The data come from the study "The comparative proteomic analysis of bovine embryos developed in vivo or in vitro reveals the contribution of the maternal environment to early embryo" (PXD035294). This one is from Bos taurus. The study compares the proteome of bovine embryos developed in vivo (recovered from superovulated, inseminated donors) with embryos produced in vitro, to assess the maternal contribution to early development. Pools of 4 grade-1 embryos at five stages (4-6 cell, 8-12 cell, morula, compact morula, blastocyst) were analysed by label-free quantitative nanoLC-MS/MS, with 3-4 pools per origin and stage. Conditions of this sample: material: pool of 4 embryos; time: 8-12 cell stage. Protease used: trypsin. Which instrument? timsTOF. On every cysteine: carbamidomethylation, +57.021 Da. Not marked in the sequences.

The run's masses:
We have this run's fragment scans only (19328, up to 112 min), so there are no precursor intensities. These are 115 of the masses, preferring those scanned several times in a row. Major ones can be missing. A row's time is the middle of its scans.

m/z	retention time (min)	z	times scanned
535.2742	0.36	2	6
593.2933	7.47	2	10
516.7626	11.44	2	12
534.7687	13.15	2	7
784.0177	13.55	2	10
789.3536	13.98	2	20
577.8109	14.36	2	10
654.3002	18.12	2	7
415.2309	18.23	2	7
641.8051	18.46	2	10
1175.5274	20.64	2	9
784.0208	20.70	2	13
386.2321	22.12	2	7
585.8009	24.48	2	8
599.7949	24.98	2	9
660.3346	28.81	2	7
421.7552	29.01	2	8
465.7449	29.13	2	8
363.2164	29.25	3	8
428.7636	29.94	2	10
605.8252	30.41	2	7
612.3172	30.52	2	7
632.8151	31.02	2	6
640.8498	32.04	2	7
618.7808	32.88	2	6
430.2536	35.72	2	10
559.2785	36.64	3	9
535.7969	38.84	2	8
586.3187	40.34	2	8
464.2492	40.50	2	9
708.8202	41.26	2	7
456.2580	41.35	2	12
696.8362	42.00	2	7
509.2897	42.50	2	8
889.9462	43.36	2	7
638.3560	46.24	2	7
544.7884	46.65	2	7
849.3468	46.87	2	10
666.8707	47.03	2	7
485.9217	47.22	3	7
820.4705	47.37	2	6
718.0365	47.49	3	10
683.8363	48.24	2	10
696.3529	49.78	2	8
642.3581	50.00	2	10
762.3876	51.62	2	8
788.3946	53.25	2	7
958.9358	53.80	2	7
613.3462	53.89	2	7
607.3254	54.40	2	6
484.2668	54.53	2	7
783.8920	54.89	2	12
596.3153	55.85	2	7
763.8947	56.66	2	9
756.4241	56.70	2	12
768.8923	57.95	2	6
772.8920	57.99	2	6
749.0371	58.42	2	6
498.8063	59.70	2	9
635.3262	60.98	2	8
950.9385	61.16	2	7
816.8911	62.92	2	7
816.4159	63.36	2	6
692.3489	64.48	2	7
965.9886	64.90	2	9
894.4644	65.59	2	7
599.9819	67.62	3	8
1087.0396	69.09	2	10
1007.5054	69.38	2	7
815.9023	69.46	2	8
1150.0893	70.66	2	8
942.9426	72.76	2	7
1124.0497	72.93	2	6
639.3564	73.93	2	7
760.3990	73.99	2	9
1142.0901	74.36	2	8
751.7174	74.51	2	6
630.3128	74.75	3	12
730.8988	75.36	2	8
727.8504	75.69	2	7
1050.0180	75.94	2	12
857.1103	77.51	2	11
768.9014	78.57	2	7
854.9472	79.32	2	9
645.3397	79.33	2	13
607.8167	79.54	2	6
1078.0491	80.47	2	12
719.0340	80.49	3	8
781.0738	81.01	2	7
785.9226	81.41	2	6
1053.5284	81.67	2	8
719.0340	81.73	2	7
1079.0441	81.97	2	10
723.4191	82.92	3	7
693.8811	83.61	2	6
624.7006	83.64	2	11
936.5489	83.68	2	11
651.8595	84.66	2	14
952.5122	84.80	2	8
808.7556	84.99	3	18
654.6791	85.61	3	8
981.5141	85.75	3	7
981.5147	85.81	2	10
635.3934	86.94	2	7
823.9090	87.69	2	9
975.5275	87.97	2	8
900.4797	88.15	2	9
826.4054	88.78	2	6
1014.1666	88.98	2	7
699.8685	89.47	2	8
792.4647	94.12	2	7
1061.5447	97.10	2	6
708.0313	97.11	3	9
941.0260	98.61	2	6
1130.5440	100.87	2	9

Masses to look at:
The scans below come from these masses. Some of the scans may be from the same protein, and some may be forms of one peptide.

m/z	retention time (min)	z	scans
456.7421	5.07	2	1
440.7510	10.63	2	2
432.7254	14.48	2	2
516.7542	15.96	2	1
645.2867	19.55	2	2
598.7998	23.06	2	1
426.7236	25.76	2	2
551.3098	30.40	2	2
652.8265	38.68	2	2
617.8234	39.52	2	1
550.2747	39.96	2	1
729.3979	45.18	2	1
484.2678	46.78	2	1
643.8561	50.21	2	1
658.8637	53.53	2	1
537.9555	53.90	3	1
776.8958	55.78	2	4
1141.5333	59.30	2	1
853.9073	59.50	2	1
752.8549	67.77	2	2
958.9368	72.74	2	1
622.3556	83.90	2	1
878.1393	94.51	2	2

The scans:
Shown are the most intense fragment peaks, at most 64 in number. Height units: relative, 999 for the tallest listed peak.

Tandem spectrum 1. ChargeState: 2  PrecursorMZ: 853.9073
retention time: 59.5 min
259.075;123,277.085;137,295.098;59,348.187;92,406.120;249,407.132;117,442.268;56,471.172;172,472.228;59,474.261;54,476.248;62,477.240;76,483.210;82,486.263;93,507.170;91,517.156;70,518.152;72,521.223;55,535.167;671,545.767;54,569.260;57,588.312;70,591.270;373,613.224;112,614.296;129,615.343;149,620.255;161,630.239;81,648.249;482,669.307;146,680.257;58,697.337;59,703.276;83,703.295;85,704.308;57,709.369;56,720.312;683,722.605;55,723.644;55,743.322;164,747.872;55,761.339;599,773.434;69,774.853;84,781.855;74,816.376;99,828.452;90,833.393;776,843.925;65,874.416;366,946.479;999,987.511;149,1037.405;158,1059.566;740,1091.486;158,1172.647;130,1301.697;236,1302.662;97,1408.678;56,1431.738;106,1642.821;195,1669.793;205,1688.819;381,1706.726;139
Assigned peaks: 348.187 = y3; 476.248 = y4; 591.270 = y5; 720.312 = y6; 833.393 = y7; 946.479 = y8; 1059.566 = y9; 1172.647 = y10; 1301.697 = y11; 277.085 = b2; 406.120 = b3; 535.167 = b4; 648.249 = b5; 761.339 = b6; 874.416 = b7; 987.511 = b8; 703.295 = y6-17; 816.376 = y7-17; 259.075 = b2-18; 471.172 = b4-64; 517.156 = b4-18; 630.239 = b5-18; 697.337 = b6-64; 743.322 = b6-18; 507.170 = a4; 620.255 = a5
Candidate: M[+15.9949]EEEILLLEDQNSK (confident, 99%)

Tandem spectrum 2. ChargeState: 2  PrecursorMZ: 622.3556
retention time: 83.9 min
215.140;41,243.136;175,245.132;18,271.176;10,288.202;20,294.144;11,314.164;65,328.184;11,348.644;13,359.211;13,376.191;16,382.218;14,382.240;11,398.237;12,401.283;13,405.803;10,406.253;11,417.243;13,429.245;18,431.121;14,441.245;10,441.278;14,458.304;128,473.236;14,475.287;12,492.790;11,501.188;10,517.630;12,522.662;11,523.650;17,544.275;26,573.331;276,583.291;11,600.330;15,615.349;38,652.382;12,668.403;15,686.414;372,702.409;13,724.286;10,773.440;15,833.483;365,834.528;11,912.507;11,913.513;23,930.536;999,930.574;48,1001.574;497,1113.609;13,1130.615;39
Assigned peaks: 288.202 = y2; 401.283 = y3; 458.304 = y4; 573.331 = y5; 686.414 = y6; 833.483 = y7; 417.243 = y7(2+); 930.536 = y8; 1001.574 = y9; 1130.615 = y10; 243.136 = b2; 314.164 = b3; 271.176 = y2-17; 441.278 = y4-17; 668.403 = y6-18; 913.513 = y8-17; 215.140 = a2; 429.245 = int(APFI); 473.236 = int(PFID)
Candidate: LEAPFIDGLLR (confident, 99%)

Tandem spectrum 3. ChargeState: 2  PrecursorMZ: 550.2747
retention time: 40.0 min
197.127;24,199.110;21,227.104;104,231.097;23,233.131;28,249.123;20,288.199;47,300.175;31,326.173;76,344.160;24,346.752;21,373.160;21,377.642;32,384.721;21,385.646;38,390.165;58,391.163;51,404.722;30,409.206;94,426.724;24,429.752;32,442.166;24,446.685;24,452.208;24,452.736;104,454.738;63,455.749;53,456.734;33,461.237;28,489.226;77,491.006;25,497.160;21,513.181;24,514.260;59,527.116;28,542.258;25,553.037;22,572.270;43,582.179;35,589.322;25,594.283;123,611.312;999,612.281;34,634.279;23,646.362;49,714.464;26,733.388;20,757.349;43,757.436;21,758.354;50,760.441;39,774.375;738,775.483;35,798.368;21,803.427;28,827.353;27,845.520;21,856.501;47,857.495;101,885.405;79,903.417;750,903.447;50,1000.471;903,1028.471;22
Assigned peaks: 288.199 = y2; 514.260 = y4; 611.312 = y5; 774.375 = y6; 903.417 = y7; 452.208 = y7(2+); 1000.471 = y8; 197.127 = b2; 326.173 = b3; 249.123 = y4-17(2+); 594.283 = y5-17; 757.349 = y6-17; 885.405 = y7-18; 227.104 = int(PE); 390.165 = int(PEY)
Candidate: VPEYPD[-18.0106]ELR (leaning, 65%) or VPEYPDE[-18.0106]LR (doubtful, 25%)

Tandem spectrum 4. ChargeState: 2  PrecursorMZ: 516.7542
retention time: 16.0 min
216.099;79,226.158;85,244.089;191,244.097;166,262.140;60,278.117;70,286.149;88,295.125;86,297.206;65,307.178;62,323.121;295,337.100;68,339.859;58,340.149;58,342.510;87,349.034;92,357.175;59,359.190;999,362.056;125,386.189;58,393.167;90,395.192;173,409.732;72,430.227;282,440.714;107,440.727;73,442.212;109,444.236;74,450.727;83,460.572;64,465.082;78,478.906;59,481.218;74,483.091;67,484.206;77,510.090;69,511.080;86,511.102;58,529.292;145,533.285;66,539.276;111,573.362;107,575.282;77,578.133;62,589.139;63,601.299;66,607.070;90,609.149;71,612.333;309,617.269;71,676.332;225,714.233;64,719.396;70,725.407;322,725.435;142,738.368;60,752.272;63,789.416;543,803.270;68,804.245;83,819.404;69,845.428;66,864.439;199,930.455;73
Assigned peaks: 262.140 = y2; 359.190 = y3; 430.227 = y4; 529.292 = y5; 676.332 = y6; 789.416 = y7; 244.089 = b2; 357.175 = b3; 612.333 = y6-64; 450.727 = y8-18(2+); 340.149 = b3-17; 539.276 = b5-64; 216.099 = a2
Candidate: NEIM[+15.9949]VAPDK (confident, 99%)

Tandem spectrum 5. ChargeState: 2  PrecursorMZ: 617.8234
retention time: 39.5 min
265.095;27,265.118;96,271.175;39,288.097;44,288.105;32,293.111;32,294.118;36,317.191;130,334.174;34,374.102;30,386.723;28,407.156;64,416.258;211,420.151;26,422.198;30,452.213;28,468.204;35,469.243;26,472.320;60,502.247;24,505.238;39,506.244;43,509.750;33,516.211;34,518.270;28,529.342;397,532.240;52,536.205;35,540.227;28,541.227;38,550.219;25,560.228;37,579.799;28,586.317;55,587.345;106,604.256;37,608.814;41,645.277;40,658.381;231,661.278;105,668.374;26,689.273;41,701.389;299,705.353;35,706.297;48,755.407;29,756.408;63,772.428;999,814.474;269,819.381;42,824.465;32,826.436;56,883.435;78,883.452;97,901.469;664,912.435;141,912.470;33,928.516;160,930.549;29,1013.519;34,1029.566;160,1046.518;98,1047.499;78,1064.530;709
Assigned peaks: 317.191 = y3; 416.258 = y4; 529.342 = y5; 658.381 = y6; 772.428 = y7; 901.469 = y8; 1064.530 = y9; 334.174 = b3; 706.297 = b6; 819.381 = b7; 755.407 = y7-17; 883.452 = y8-18; 1046.518 = y9-18; 1047.499 = y9-17; 560.228 = b5-17; 689.273 = b6-17; 608.814 = precursor-18(2+); 265.118 = int(YE-28); 293.111 = int(YE); 407.156 = int(YEN)
Candidate: AVYENELVAAR (confident, 99%)

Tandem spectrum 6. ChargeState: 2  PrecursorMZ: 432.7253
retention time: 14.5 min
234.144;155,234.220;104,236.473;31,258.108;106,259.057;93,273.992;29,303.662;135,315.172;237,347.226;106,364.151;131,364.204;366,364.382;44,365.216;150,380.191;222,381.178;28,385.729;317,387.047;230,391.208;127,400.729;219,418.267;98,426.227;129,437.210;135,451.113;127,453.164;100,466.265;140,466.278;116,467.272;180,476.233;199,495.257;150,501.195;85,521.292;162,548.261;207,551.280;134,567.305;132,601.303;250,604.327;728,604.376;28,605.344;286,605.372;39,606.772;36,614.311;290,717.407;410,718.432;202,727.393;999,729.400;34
Assigned peaks: 234.144 = y2; 347.226 = y3; 418.267 = y4; 604.327 = y6; 717.407 = y7; 400.729 = precursor-64(2+)
Candidate: M[+15.9949]LGEALSK (confident, 99%)

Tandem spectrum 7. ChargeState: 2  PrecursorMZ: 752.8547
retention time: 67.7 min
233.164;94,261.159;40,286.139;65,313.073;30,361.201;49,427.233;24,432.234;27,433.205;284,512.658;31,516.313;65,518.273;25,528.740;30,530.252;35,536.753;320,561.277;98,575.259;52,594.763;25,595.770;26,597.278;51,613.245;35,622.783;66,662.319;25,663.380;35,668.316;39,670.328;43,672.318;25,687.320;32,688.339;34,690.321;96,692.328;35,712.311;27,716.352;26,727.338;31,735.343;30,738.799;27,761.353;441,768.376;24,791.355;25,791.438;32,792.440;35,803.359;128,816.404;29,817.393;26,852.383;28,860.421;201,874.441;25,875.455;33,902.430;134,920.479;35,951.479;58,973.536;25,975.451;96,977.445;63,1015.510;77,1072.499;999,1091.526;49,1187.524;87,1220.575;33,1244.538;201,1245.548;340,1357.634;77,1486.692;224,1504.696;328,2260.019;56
Assigned peaks: 361.201 = y2; 432.234 = y3; 561.277 = y4; 690.321 = y5; 761.353 = y6; 860.421 = y7; 975.451 = y8; 1072.499 = y9; 536.753 = y9(2+); 1187.524 = y10; 1244.538 = y11; 622.783 = y11(2+); 1357.634 = y12; 261.159 = b2; 433.205 = b4; 530.252 = b5; 672.318 = y5-18; 233.164 = a2; 1504.696 = precursor; 286.139 = int(LGD)
Candidate: FLGDPDVAEEAWR (confident, 99%)

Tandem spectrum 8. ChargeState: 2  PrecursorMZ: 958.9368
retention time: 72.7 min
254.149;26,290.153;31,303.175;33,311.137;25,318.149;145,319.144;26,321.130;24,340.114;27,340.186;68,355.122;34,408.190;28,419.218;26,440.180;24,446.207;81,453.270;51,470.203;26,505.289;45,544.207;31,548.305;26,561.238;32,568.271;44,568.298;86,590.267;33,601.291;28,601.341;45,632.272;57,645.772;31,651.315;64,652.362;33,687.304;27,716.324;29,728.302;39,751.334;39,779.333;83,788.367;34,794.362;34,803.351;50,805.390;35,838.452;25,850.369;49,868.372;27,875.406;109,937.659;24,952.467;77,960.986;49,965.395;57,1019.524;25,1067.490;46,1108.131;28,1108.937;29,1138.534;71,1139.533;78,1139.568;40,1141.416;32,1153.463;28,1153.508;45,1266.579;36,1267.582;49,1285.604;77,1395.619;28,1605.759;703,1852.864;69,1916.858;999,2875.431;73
Assigned peaks: 505.289 = y5; 652.362 = y6; 952.467 = y9; 1067.490 = y10; 1138.534 = y11; 1285.604 = y12; 318.149 = b3; 446.207 = b4; 561.238 = b5; 632.272 = b6; 779.333 = b7; 850.369 = b8; 965.395 = b9; 1267.582 = y12-18; 254.149 = b3-64; 544.207 = b5-17; 568.271 = b6-64; 290.153 = a3; 751.334 = a7; 1916.858 = precursor; 1139.533 = y11 iso1
Candidate: M[+15.9949]GIQDAFADNADFSGLTK (confident, 99%)

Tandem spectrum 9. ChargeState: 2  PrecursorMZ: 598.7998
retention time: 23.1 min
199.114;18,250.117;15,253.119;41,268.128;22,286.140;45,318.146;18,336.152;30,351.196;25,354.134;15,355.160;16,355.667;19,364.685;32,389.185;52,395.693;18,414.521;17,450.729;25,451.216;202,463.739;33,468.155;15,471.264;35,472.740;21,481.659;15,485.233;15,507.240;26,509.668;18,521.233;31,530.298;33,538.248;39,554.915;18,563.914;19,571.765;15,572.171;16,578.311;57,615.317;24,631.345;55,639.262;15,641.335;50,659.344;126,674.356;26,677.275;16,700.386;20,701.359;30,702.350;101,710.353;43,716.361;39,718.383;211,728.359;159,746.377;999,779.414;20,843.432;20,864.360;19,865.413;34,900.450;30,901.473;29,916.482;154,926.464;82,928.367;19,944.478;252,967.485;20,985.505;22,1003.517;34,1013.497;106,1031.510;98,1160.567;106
Assigned peaks: 253.119 = y2; 615.317 = b5; 702.350 = b6; 944.478 = b8; 472.740 = b8(2+); 1031.510 = b9; 926.464 = b8-18; 463.739 = b8-18(2+); 1013.497 = b9-18; 916.482 = a8; 1003.517 = a9
Candidate: SDWILSNKSF (fairly confident, 90%)

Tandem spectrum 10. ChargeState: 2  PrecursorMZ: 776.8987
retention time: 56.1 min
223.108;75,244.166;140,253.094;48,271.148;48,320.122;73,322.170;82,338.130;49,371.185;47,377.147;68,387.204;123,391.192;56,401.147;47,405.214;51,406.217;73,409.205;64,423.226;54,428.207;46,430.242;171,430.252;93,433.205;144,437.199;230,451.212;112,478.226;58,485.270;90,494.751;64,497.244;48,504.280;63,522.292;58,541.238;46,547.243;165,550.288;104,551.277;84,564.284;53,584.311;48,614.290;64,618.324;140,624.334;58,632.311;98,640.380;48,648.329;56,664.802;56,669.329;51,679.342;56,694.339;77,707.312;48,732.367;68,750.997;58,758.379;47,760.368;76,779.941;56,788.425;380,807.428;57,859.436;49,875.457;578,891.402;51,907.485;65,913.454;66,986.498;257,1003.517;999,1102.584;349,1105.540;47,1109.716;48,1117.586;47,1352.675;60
Assigned peaks: 244.166 = y2; 430.242 = y3; 618.324 = y5; 788.425 = y7; 875.457 = y8; 1003.517 = y9; 1102.584 = y10; 1352.675 = y12; 451.212 = b4; 550.288 = b5; 986.498 = y9-17; 433.205 = b4-18; 1105.540 = b11-18; 522.292 = a5; 320.122 = int(SSY-18); 338.130 = int(SSY); 437.199 = int(SSYV); 478.226 = int(SYVQ)
Candidate: ISSYVQSGISTWPK (confident, 99%)

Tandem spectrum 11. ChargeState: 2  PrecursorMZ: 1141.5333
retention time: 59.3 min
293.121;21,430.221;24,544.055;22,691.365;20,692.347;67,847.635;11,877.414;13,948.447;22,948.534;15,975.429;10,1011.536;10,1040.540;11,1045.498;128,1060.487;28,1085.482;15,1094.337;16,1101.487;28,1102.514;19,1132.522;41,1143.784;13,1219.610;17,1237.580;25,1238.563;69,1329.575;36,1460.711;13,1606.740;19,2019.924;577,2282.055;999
Assigned peaks: 691.365 = y7; 877.414 = y9; 948.447 = y10; 1045.498 = y11; 1460.711 = y15; 2019.924 = y22; 1237.580 = b13; 1132.522 = precursor-18(2+); 2282.055 = precursor
Candidate: YVPGSSSGSSNTLPAADPFTGGGR (fairly confident, 90%)

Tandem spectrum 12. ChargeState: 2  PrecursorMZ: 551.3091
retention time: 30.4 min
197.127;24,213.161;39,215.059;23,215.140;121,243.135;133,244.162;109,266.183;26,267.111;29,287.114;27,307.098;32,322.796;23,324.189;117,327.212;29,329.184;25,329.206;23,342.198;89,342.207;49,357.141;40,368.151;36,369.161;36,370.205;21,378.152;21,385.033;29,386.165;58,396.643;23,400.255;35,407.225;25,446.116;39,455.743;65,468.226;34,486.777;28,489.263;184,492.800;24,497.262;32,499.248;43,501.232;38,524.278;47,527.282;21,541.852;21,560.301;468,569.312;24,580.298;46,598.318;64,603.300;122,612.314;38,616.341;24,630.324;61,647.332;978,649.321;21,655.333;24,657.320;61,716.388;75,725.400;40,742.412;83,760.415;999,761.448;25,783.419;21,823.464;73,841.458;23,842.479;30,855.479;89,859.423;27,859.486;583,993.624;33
Assigned peaks: 244.162 = y2; 489.263 = y5; 560.301 = y6; 647.332 = y7; 760.415 = y8; 859.486 = y9; 243.135 = b2; 342.198 = b3; 742.412 = y8-18; 324.189 = b3-18; 215.140 = a2
Candidate: EIVLSAGSTPK (confident, 99%)

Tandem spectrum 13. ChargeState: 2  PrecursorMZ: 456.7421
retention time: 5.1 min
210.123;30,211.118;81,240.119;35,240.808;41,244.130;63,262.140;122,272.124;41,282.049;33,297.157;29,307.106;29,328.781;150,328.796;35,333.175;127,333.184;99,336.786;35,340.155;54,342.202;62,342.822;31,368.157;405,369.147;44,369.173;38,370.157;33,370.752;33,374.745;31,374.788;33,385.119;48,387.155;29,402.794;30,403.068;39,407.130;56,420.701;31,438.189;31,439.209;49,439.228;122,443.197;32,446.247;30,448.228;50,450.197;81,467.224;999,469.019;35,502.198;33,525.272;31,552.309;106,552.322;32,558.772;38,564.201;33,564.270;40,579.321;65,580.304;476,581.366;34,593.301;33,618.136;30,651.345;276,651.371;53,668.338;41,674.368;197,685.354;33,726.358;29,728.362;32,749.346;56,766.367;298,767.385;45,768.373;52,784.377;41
Assigned peaks: 262.140 = y2; 467.224 = b4; 651.345 = b6; 766.367 = b7; 244.130 = y2-18; 439.228 = a4; 448.228 = precursor-17(2+)
Candidate: IDTHAIDK (tentative, 60%)

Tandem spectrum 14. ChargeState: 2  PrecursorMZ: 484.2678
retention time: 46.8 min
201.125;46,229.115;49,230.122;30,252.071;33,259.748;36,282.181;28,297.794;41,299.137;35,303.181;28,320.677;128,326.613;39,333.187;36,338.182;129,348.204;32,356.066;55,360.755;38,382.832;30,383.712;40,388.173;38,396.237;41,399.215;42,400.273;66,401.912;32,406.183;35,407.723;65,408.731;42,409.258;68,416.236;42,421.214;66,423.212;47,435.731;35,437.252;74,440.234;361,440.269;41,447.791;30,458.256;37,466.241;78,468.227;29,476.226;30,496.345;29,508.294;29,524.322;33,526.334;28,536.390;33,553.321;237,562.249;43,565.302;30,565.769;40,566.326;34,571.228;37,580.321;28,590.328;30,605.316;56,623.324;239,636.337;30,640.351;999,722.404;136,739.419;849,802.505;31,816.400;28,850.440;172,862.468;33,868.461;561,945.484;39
Assigned peaks: 303.181 = y2; 440.234 = y3; 553.321 = y4; 640.351 = y5; 320.677 = y5(2+); 739.419 = y6; 868.461 = y7; 229.115 = b2; 333.187 = b6(2+); 423.212 = y3-17; 623.324 = y5-17; 722.404 = y6-17; 850.440 = y7-18; 201.125 = a2; 338.182 = int(SIH); 437.252 = int(VSIH); 466.241 = int(SIHQ)
Candidate: VEVSIHQR (confident, 99%)

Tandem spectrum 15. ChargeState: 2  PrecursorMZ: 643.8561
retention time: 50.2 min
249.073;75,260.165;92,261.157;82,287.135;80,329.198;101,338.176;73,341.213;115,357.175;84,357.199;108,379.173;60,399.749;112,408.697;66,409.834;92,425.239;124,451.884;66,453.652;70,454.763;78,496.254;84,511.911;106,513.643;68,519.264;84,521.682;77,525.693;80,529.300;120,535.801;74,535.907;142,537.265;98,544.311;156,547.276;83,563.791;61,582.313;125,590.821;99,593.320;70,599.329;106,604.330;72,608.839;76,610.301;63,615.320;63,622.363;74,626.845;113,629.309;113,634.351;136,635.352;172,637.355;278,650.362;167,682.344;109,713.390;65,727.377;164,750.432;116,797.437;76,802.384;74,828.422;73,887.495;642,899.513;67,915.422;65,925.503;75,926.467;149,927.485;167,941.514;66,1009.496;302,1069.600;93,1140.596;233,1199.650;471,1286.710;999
Assigned peaks: 637.355 = y5; 750.432 = y6; 887.495 = y7; 544.311 = y9(2+); 287.135 = b3; 650.362 = b6; 797.437 = b7; 926.467 = b8; 1140.596 = b10; 1069.600 = y9-18; 535.801 = y9-17(2+); 599.329 = y10-18(2+); 519.264 = b5-18; 1009.496 = b9-18; 622.363 = a6; 635.352 = precursor-17(2+); 1286.710 = precursor
Candidate: AQSLHLFETLK (confident, 99%)

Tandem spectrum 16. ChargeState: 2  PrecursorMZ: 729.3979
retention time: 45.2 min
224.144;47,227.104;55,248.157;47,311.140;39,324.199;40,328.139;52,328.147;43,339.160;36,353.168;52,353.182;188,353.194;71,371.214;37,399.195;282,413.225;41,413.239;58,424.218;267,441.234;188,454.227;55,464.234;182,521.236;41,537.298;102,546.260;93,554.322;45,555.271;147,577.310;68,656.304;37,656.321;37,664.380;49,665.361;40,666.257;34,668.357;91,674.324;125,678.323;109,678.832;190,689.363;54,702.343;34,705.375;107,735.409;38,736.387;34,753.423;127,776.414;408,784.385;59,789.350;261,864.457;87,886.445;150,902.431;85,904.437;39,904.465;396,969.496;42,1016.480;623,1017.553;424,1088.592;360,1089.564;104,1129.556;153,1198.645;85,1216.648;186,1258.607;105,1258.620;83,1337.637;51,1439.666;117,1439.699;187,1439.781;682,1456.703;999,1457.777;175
Assigned peaks: 248.157 = y2; 464.234 = y4; 577.310 = y5; 705.375 = y6; 353.194 = y6(2+); 776.414 = y7; 904.465 = y8; 1017.553 = y9; 1088.592 = y10; 1216.648 = y11; 665.361 = y12(2+); 554.322 = b5; 753.423 = b7; 886.445 = y8-18; 1198.645 = y11-18; 224.144 = b2-18; 353.182 = b3-17; 424.218 = b4-17; 537.298 = b5-17; 664.380 = b6-18; 735.409 = b7-18; 736.387 = b7-17; 864.457 = b8-17
Candidate: QLQALQAQLTDTK (confident, 99%)
Likely co-fragmented peptide: TPELNLDQFHDK, 2+, precursor 728.85. Ions: 328.147 = b3; 399.195 = y3; 441.234 = b4; 555.271 = b5; 668.357 = b6; 674.324 = y5; 789.350 = y6; 902.431 = y7; 1016.480 = y8; 1129.556 = y9; 1258.607 = y10

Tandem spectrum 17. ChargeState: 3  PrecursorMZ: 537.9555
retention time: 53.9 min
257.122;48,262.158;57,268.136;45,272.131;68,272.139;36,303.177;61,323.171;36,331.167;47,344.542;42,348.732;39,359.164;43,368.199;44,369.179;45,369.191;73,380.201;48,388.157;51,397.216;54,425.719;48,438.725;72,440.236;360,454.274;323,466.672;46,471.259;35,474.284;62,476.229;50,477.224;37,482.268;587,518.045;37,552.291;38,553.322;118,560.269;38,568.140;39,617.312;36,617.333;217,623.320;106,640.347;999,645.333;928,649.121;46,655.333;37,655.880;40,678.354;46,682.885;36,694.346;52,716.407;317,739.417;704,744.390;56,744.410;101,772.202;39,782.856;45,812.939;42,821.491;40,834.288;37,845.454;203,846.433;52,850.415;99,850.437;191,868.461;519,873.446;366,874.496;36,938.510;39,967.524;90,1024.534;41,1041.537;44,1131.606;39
Relative to scan 14, this peptide measures about 644.32 Da heavier. Shared peaks include scan 14's y2, y3, y4, y5, y6 and y7. Moved by the same mass: scan 14's b2 to 873.446 (b7 here).
Assigned peaks: 303.177 = y2; 440.236 = y3; 553.322 = y4; 640.347 = y5; 739.417 = y6; 868.461 = y7; 967.524 = y8; 272.139 = b2; 369.191 = b3; 482.268 = b4; 645.333 = b5; 323.171 = b5(2+); 744.410 = b6; 873.446 = b7; 623.320 = y5-17; 850.437 = y7-18; 1041.537 = b9-18; 454.274 = a4; 716.407 = a6; 845.454 = a7
Candidate: RDPIYVEVSIHQR (confident, 99%)

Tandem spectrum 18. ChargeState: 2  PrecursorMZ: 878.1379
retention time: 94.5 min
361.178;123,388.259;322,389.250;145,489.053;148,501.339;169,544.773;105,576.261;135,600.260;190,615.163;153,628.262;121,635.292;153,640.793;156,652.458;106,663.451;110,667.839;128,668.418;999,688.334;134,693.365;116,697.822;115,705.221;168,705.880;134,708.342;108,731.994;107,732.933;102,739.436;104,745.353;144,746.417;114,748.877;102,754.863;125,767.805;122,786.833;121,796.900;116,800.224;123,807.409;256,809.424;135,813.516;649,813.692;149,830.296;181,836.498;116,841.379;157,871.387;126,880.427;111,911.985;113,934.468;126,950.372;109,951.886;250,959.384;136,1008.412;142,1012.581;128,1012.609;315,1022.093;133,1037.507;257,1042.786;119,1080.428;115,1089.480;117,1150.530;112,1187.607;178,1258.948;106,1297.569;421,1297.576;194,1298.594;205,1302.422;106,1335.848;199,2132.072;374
Assigned peaks: no ion series assigned
Candidate: unknown

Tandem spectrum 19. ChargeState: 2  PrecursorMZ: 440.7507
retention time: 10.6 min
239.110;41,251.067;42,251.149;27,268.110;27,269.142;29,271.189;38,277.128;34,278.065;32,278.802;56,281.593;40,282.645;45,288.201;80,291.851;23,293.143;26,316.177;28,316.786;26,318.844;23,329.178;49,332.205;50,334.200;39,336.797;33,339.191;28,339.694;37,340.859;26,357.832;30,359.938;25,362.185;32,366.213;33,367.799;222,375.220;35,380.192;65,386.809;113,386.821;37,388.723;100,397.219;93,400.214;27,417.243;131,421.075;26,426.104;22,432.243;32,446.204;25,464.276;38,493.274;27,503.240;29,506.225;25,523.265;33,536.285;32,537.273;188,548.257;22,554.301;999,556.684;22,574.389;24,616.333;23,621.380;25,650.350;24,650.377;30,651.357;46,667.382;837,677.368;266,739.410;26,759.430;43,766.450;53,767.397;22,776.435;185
Assigned peaks: 288.201 = y2; 417.243 = y3; 554.301 = y4; 667.382 = y5; 766.450 = y6; 400.214 = y3-17; 536.285 = y4-18; 537.273 = y4-17; 269.142 = y4-17(2+); 375.220 = y6-17(2+); 251.149 = int(IH); 380.192 = int(IHE); 493.274 = int(IHEL)
Candidate: NVIHELR (confident, 99%)

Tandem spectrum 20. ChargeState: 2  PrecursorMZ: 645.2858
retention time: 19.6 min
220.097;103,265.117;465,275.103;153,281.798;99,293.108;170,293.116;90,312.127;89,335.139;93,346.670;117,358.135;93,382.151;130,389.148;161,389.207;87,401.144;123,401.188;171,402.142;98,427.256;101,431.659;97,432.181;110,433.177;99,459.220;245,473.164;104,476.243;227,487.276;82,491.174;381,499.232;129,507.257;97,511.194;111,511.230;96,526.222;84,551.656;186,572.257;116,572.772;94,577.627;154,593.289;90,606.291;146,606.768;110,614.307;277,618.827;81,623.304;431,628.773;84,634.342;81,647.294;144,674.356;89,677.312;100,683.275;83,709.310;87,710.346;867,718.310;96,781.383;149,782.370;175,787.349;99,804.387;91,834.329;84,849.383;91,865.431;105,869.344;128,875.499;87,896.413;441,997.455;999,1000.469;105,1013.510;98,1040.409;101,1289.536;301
Assigned peaks: 389.207 = y3; 476.243 = y4; 623.304 = y5; 710.346 = y6; 781.383 = y7; 896.413 = y8; 997.455 = y9; 499.232 = y9(2+); 293.116 = b2; 459.220 = y4-17; 606.291 = y5-17; 346.670 = y6-18(2+); 572.257 = y10-17(2+); 275.103 = b2-18; 491.174 = b4-18; 265.117 = a2
Candidate: EYTDASFSNQK (confident, 99%)

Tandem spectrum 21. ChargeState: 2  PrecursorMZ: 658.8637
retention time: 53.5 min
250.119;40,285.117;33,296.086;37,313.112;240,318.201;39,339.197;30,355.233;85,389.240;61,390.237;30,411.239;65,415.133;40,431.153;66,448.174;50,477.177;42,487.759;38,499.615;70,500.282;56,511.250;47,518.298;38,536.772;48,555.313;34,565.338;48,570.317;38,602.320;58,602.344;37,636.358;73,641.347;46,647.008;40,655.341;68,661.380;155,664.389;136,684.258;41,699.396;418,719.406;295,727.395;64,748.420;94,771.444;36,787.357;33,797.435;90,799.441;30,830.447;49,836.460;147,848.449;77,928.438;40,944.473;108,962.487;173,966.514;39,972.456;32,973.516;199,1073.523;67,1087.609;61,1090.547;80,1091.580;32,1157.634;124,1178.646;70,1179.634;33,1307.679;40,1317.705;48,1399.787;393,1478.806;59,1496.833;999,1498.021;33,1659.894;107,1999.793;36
Assigned peaks: 565.338 = y5; 719.406 = y7; 848.449 = y8; 962.487 = y9; 1090.547 = y10; 602.320 = y11(2+); 355.233 = b3; 655.341 = b6; 390.237 = y3-17; 830.447 = y8-18; 944.473 = y9-18; 1073.523 = y10-17; 536.772 = y10-18(2+)
Candidate: ILQNEGPSAFLK (confident, 99%)

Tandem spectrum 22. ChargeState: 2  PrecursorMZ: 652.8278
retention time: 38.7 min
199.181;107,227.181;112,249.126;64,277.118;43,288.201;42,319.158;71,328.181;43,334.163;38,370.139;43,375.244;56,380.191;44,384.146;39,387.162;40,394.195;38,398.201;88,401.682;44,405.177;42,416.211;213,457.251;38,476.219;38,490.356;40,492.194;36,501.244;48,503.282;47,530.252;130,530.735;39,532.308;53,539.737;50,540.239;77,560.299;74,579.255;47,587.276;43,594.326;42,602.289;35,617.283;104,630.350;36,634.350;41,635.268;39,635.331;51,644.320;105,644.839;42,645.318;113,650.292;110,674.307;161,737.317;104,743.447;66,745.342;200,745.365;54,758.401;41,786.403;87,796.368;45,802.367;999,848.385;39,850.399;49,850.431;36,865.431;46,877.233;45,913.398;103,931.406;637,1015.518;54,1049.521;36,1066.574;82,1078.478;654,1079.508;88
Assigned peaks: 319.158 = y3; 416.211 = y4; 530.252 = y5; 617.283 = y6; 674.307 = y7; 745.342 = y8; 802.367 = y9; 401.682 = y9(2+); 931.406 = y10; 1078.478 = y11; 539.737 = y11(2+); 503.282 = b4; 560.299 = b5; 398.201 = y4-18; 913.398 = y10-18; 530.735 = y11-18(2+); 587.276 = y12-18(2+); 199.181 = a2; 532.308 = a5; 644.320 = precursor-17(2+); 277.118 = int(FE); 384.146 = int(NPGD)
Candidate: LLFEGAGSNPGDK (confident, 99%)

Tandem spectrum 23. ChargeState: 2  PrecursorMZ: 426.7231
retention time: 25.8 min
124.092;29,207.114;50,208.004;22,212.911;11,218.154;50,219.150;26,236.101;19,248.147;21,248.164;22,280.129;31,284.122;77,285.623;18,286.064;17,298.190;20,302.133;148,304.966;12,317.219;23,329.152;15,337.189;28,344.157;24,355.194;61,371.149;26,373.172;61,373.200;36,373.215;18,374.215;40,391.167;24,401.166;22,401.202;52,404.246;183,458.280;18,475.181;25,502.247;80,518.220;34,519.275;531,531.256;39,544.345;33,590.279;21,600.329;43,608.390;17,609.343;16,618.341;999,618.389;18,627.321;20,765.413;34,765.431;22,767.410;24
Assigned peaks: 218.154 = y2; 317.219 = y3; 404.246 = y4; 519.275 = y5; 618.341 = y6; 765.413 = y7; 502.247 = y5-17; 600.329 = y6-18; 518.220 = b5-18; 207.114 = a2; 284.122 = int(VDS-18); 302.133 = int(VDS); 373.172 = int(DSVA); 401.202 = int(VDSV)
Candidate: SFVDSVAK (confident, 99%)

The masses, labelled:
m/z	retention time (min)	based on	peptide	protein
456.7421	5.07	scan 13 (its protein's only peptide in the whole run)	IDTHAIDK (uncertain)	GABRR1, if the peptide is right (rests on one peptide)
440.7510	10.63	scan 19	NVIHELR	DYNC1H1
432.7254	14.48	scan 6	M[+15.9949]LGEALSK	PHB2
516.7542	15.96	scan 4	NEIM[+15.9949]VAPDK	DYNLRB1
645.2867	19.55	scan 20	EYTDASFSNQK	ferroxidase (A0A3Q1NJB1)
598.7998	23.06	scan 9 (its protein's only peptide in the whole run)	SDWILSNKSF	SLC4A1AP (rests on one peptide)
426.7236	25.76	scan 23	SFVDSVAK	ZP4
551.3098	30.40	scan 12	EIVLSAGSTPK	DYNC1H1
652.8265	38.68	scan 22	LLFEGAGSNPGDK	ATP6V0D1
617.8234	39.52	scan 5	AVYENELVAAR	ZP4
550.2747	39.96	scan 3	VPEYPD[-18.0106]ELR (site uncertain)	ZP4
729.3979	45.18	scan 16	QLQALQAQLTDTK	MYH10
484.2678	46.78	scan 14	VEVSIHQR	ZP4
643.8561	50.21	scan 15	AQSLHLFETLK	NBAS
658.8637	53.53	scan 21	ILQNEGPSAFLK	SLC25A22
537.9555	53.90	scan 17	RDPIYVEVSIHQR	ZP4
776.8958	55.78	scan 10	ISSYVQSGISTWPK	TDRKH
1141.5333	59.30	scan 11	YVPGSSSGSSNTLPAADPFTGGGR	PLAA
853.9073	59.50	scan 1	M[+15.9949]EEEILLLEDQNSK	MYH10
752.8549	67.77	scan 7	FLGDPDVAEEAWR	NLRP13
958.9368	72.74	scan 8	M[+15.9949]GIQDAFADNADFSGLTK	SERPINA7
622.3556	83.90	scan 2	LEAPFIDGLLR	NLRP13
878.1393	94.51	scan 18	unassigned	-

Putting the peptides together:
- Scans 1 and 16: 2 peptides of Myosin-10 (MYH10, Q27991). These scans cover residues 983-996 and 1365-1377 of its 1976 residues.
- Scans 2 and 7: 2 peptides of NLR family pyrin domain containing 13 (NLRP13, G3MYV6). These scans cover residues 342-354 and 452-462 of its 1089 residues.
- Scans 3, 5, 14, 17 and 23: 5 peptides of Zona pellucida sperm-binding protein 4 (ZP4, Q9BH11). These scans cover residues 26-34, 253-263, 343-355 and 423-430 of its 534 residues.
- Scans 12 and 19: 2 peptides of Cytoplasmic dynein 1 heavy chain 1 (DYNC1H1, E1BDX8). These scans cover residues 956-962 and 3938-3948 of its 4671 residues.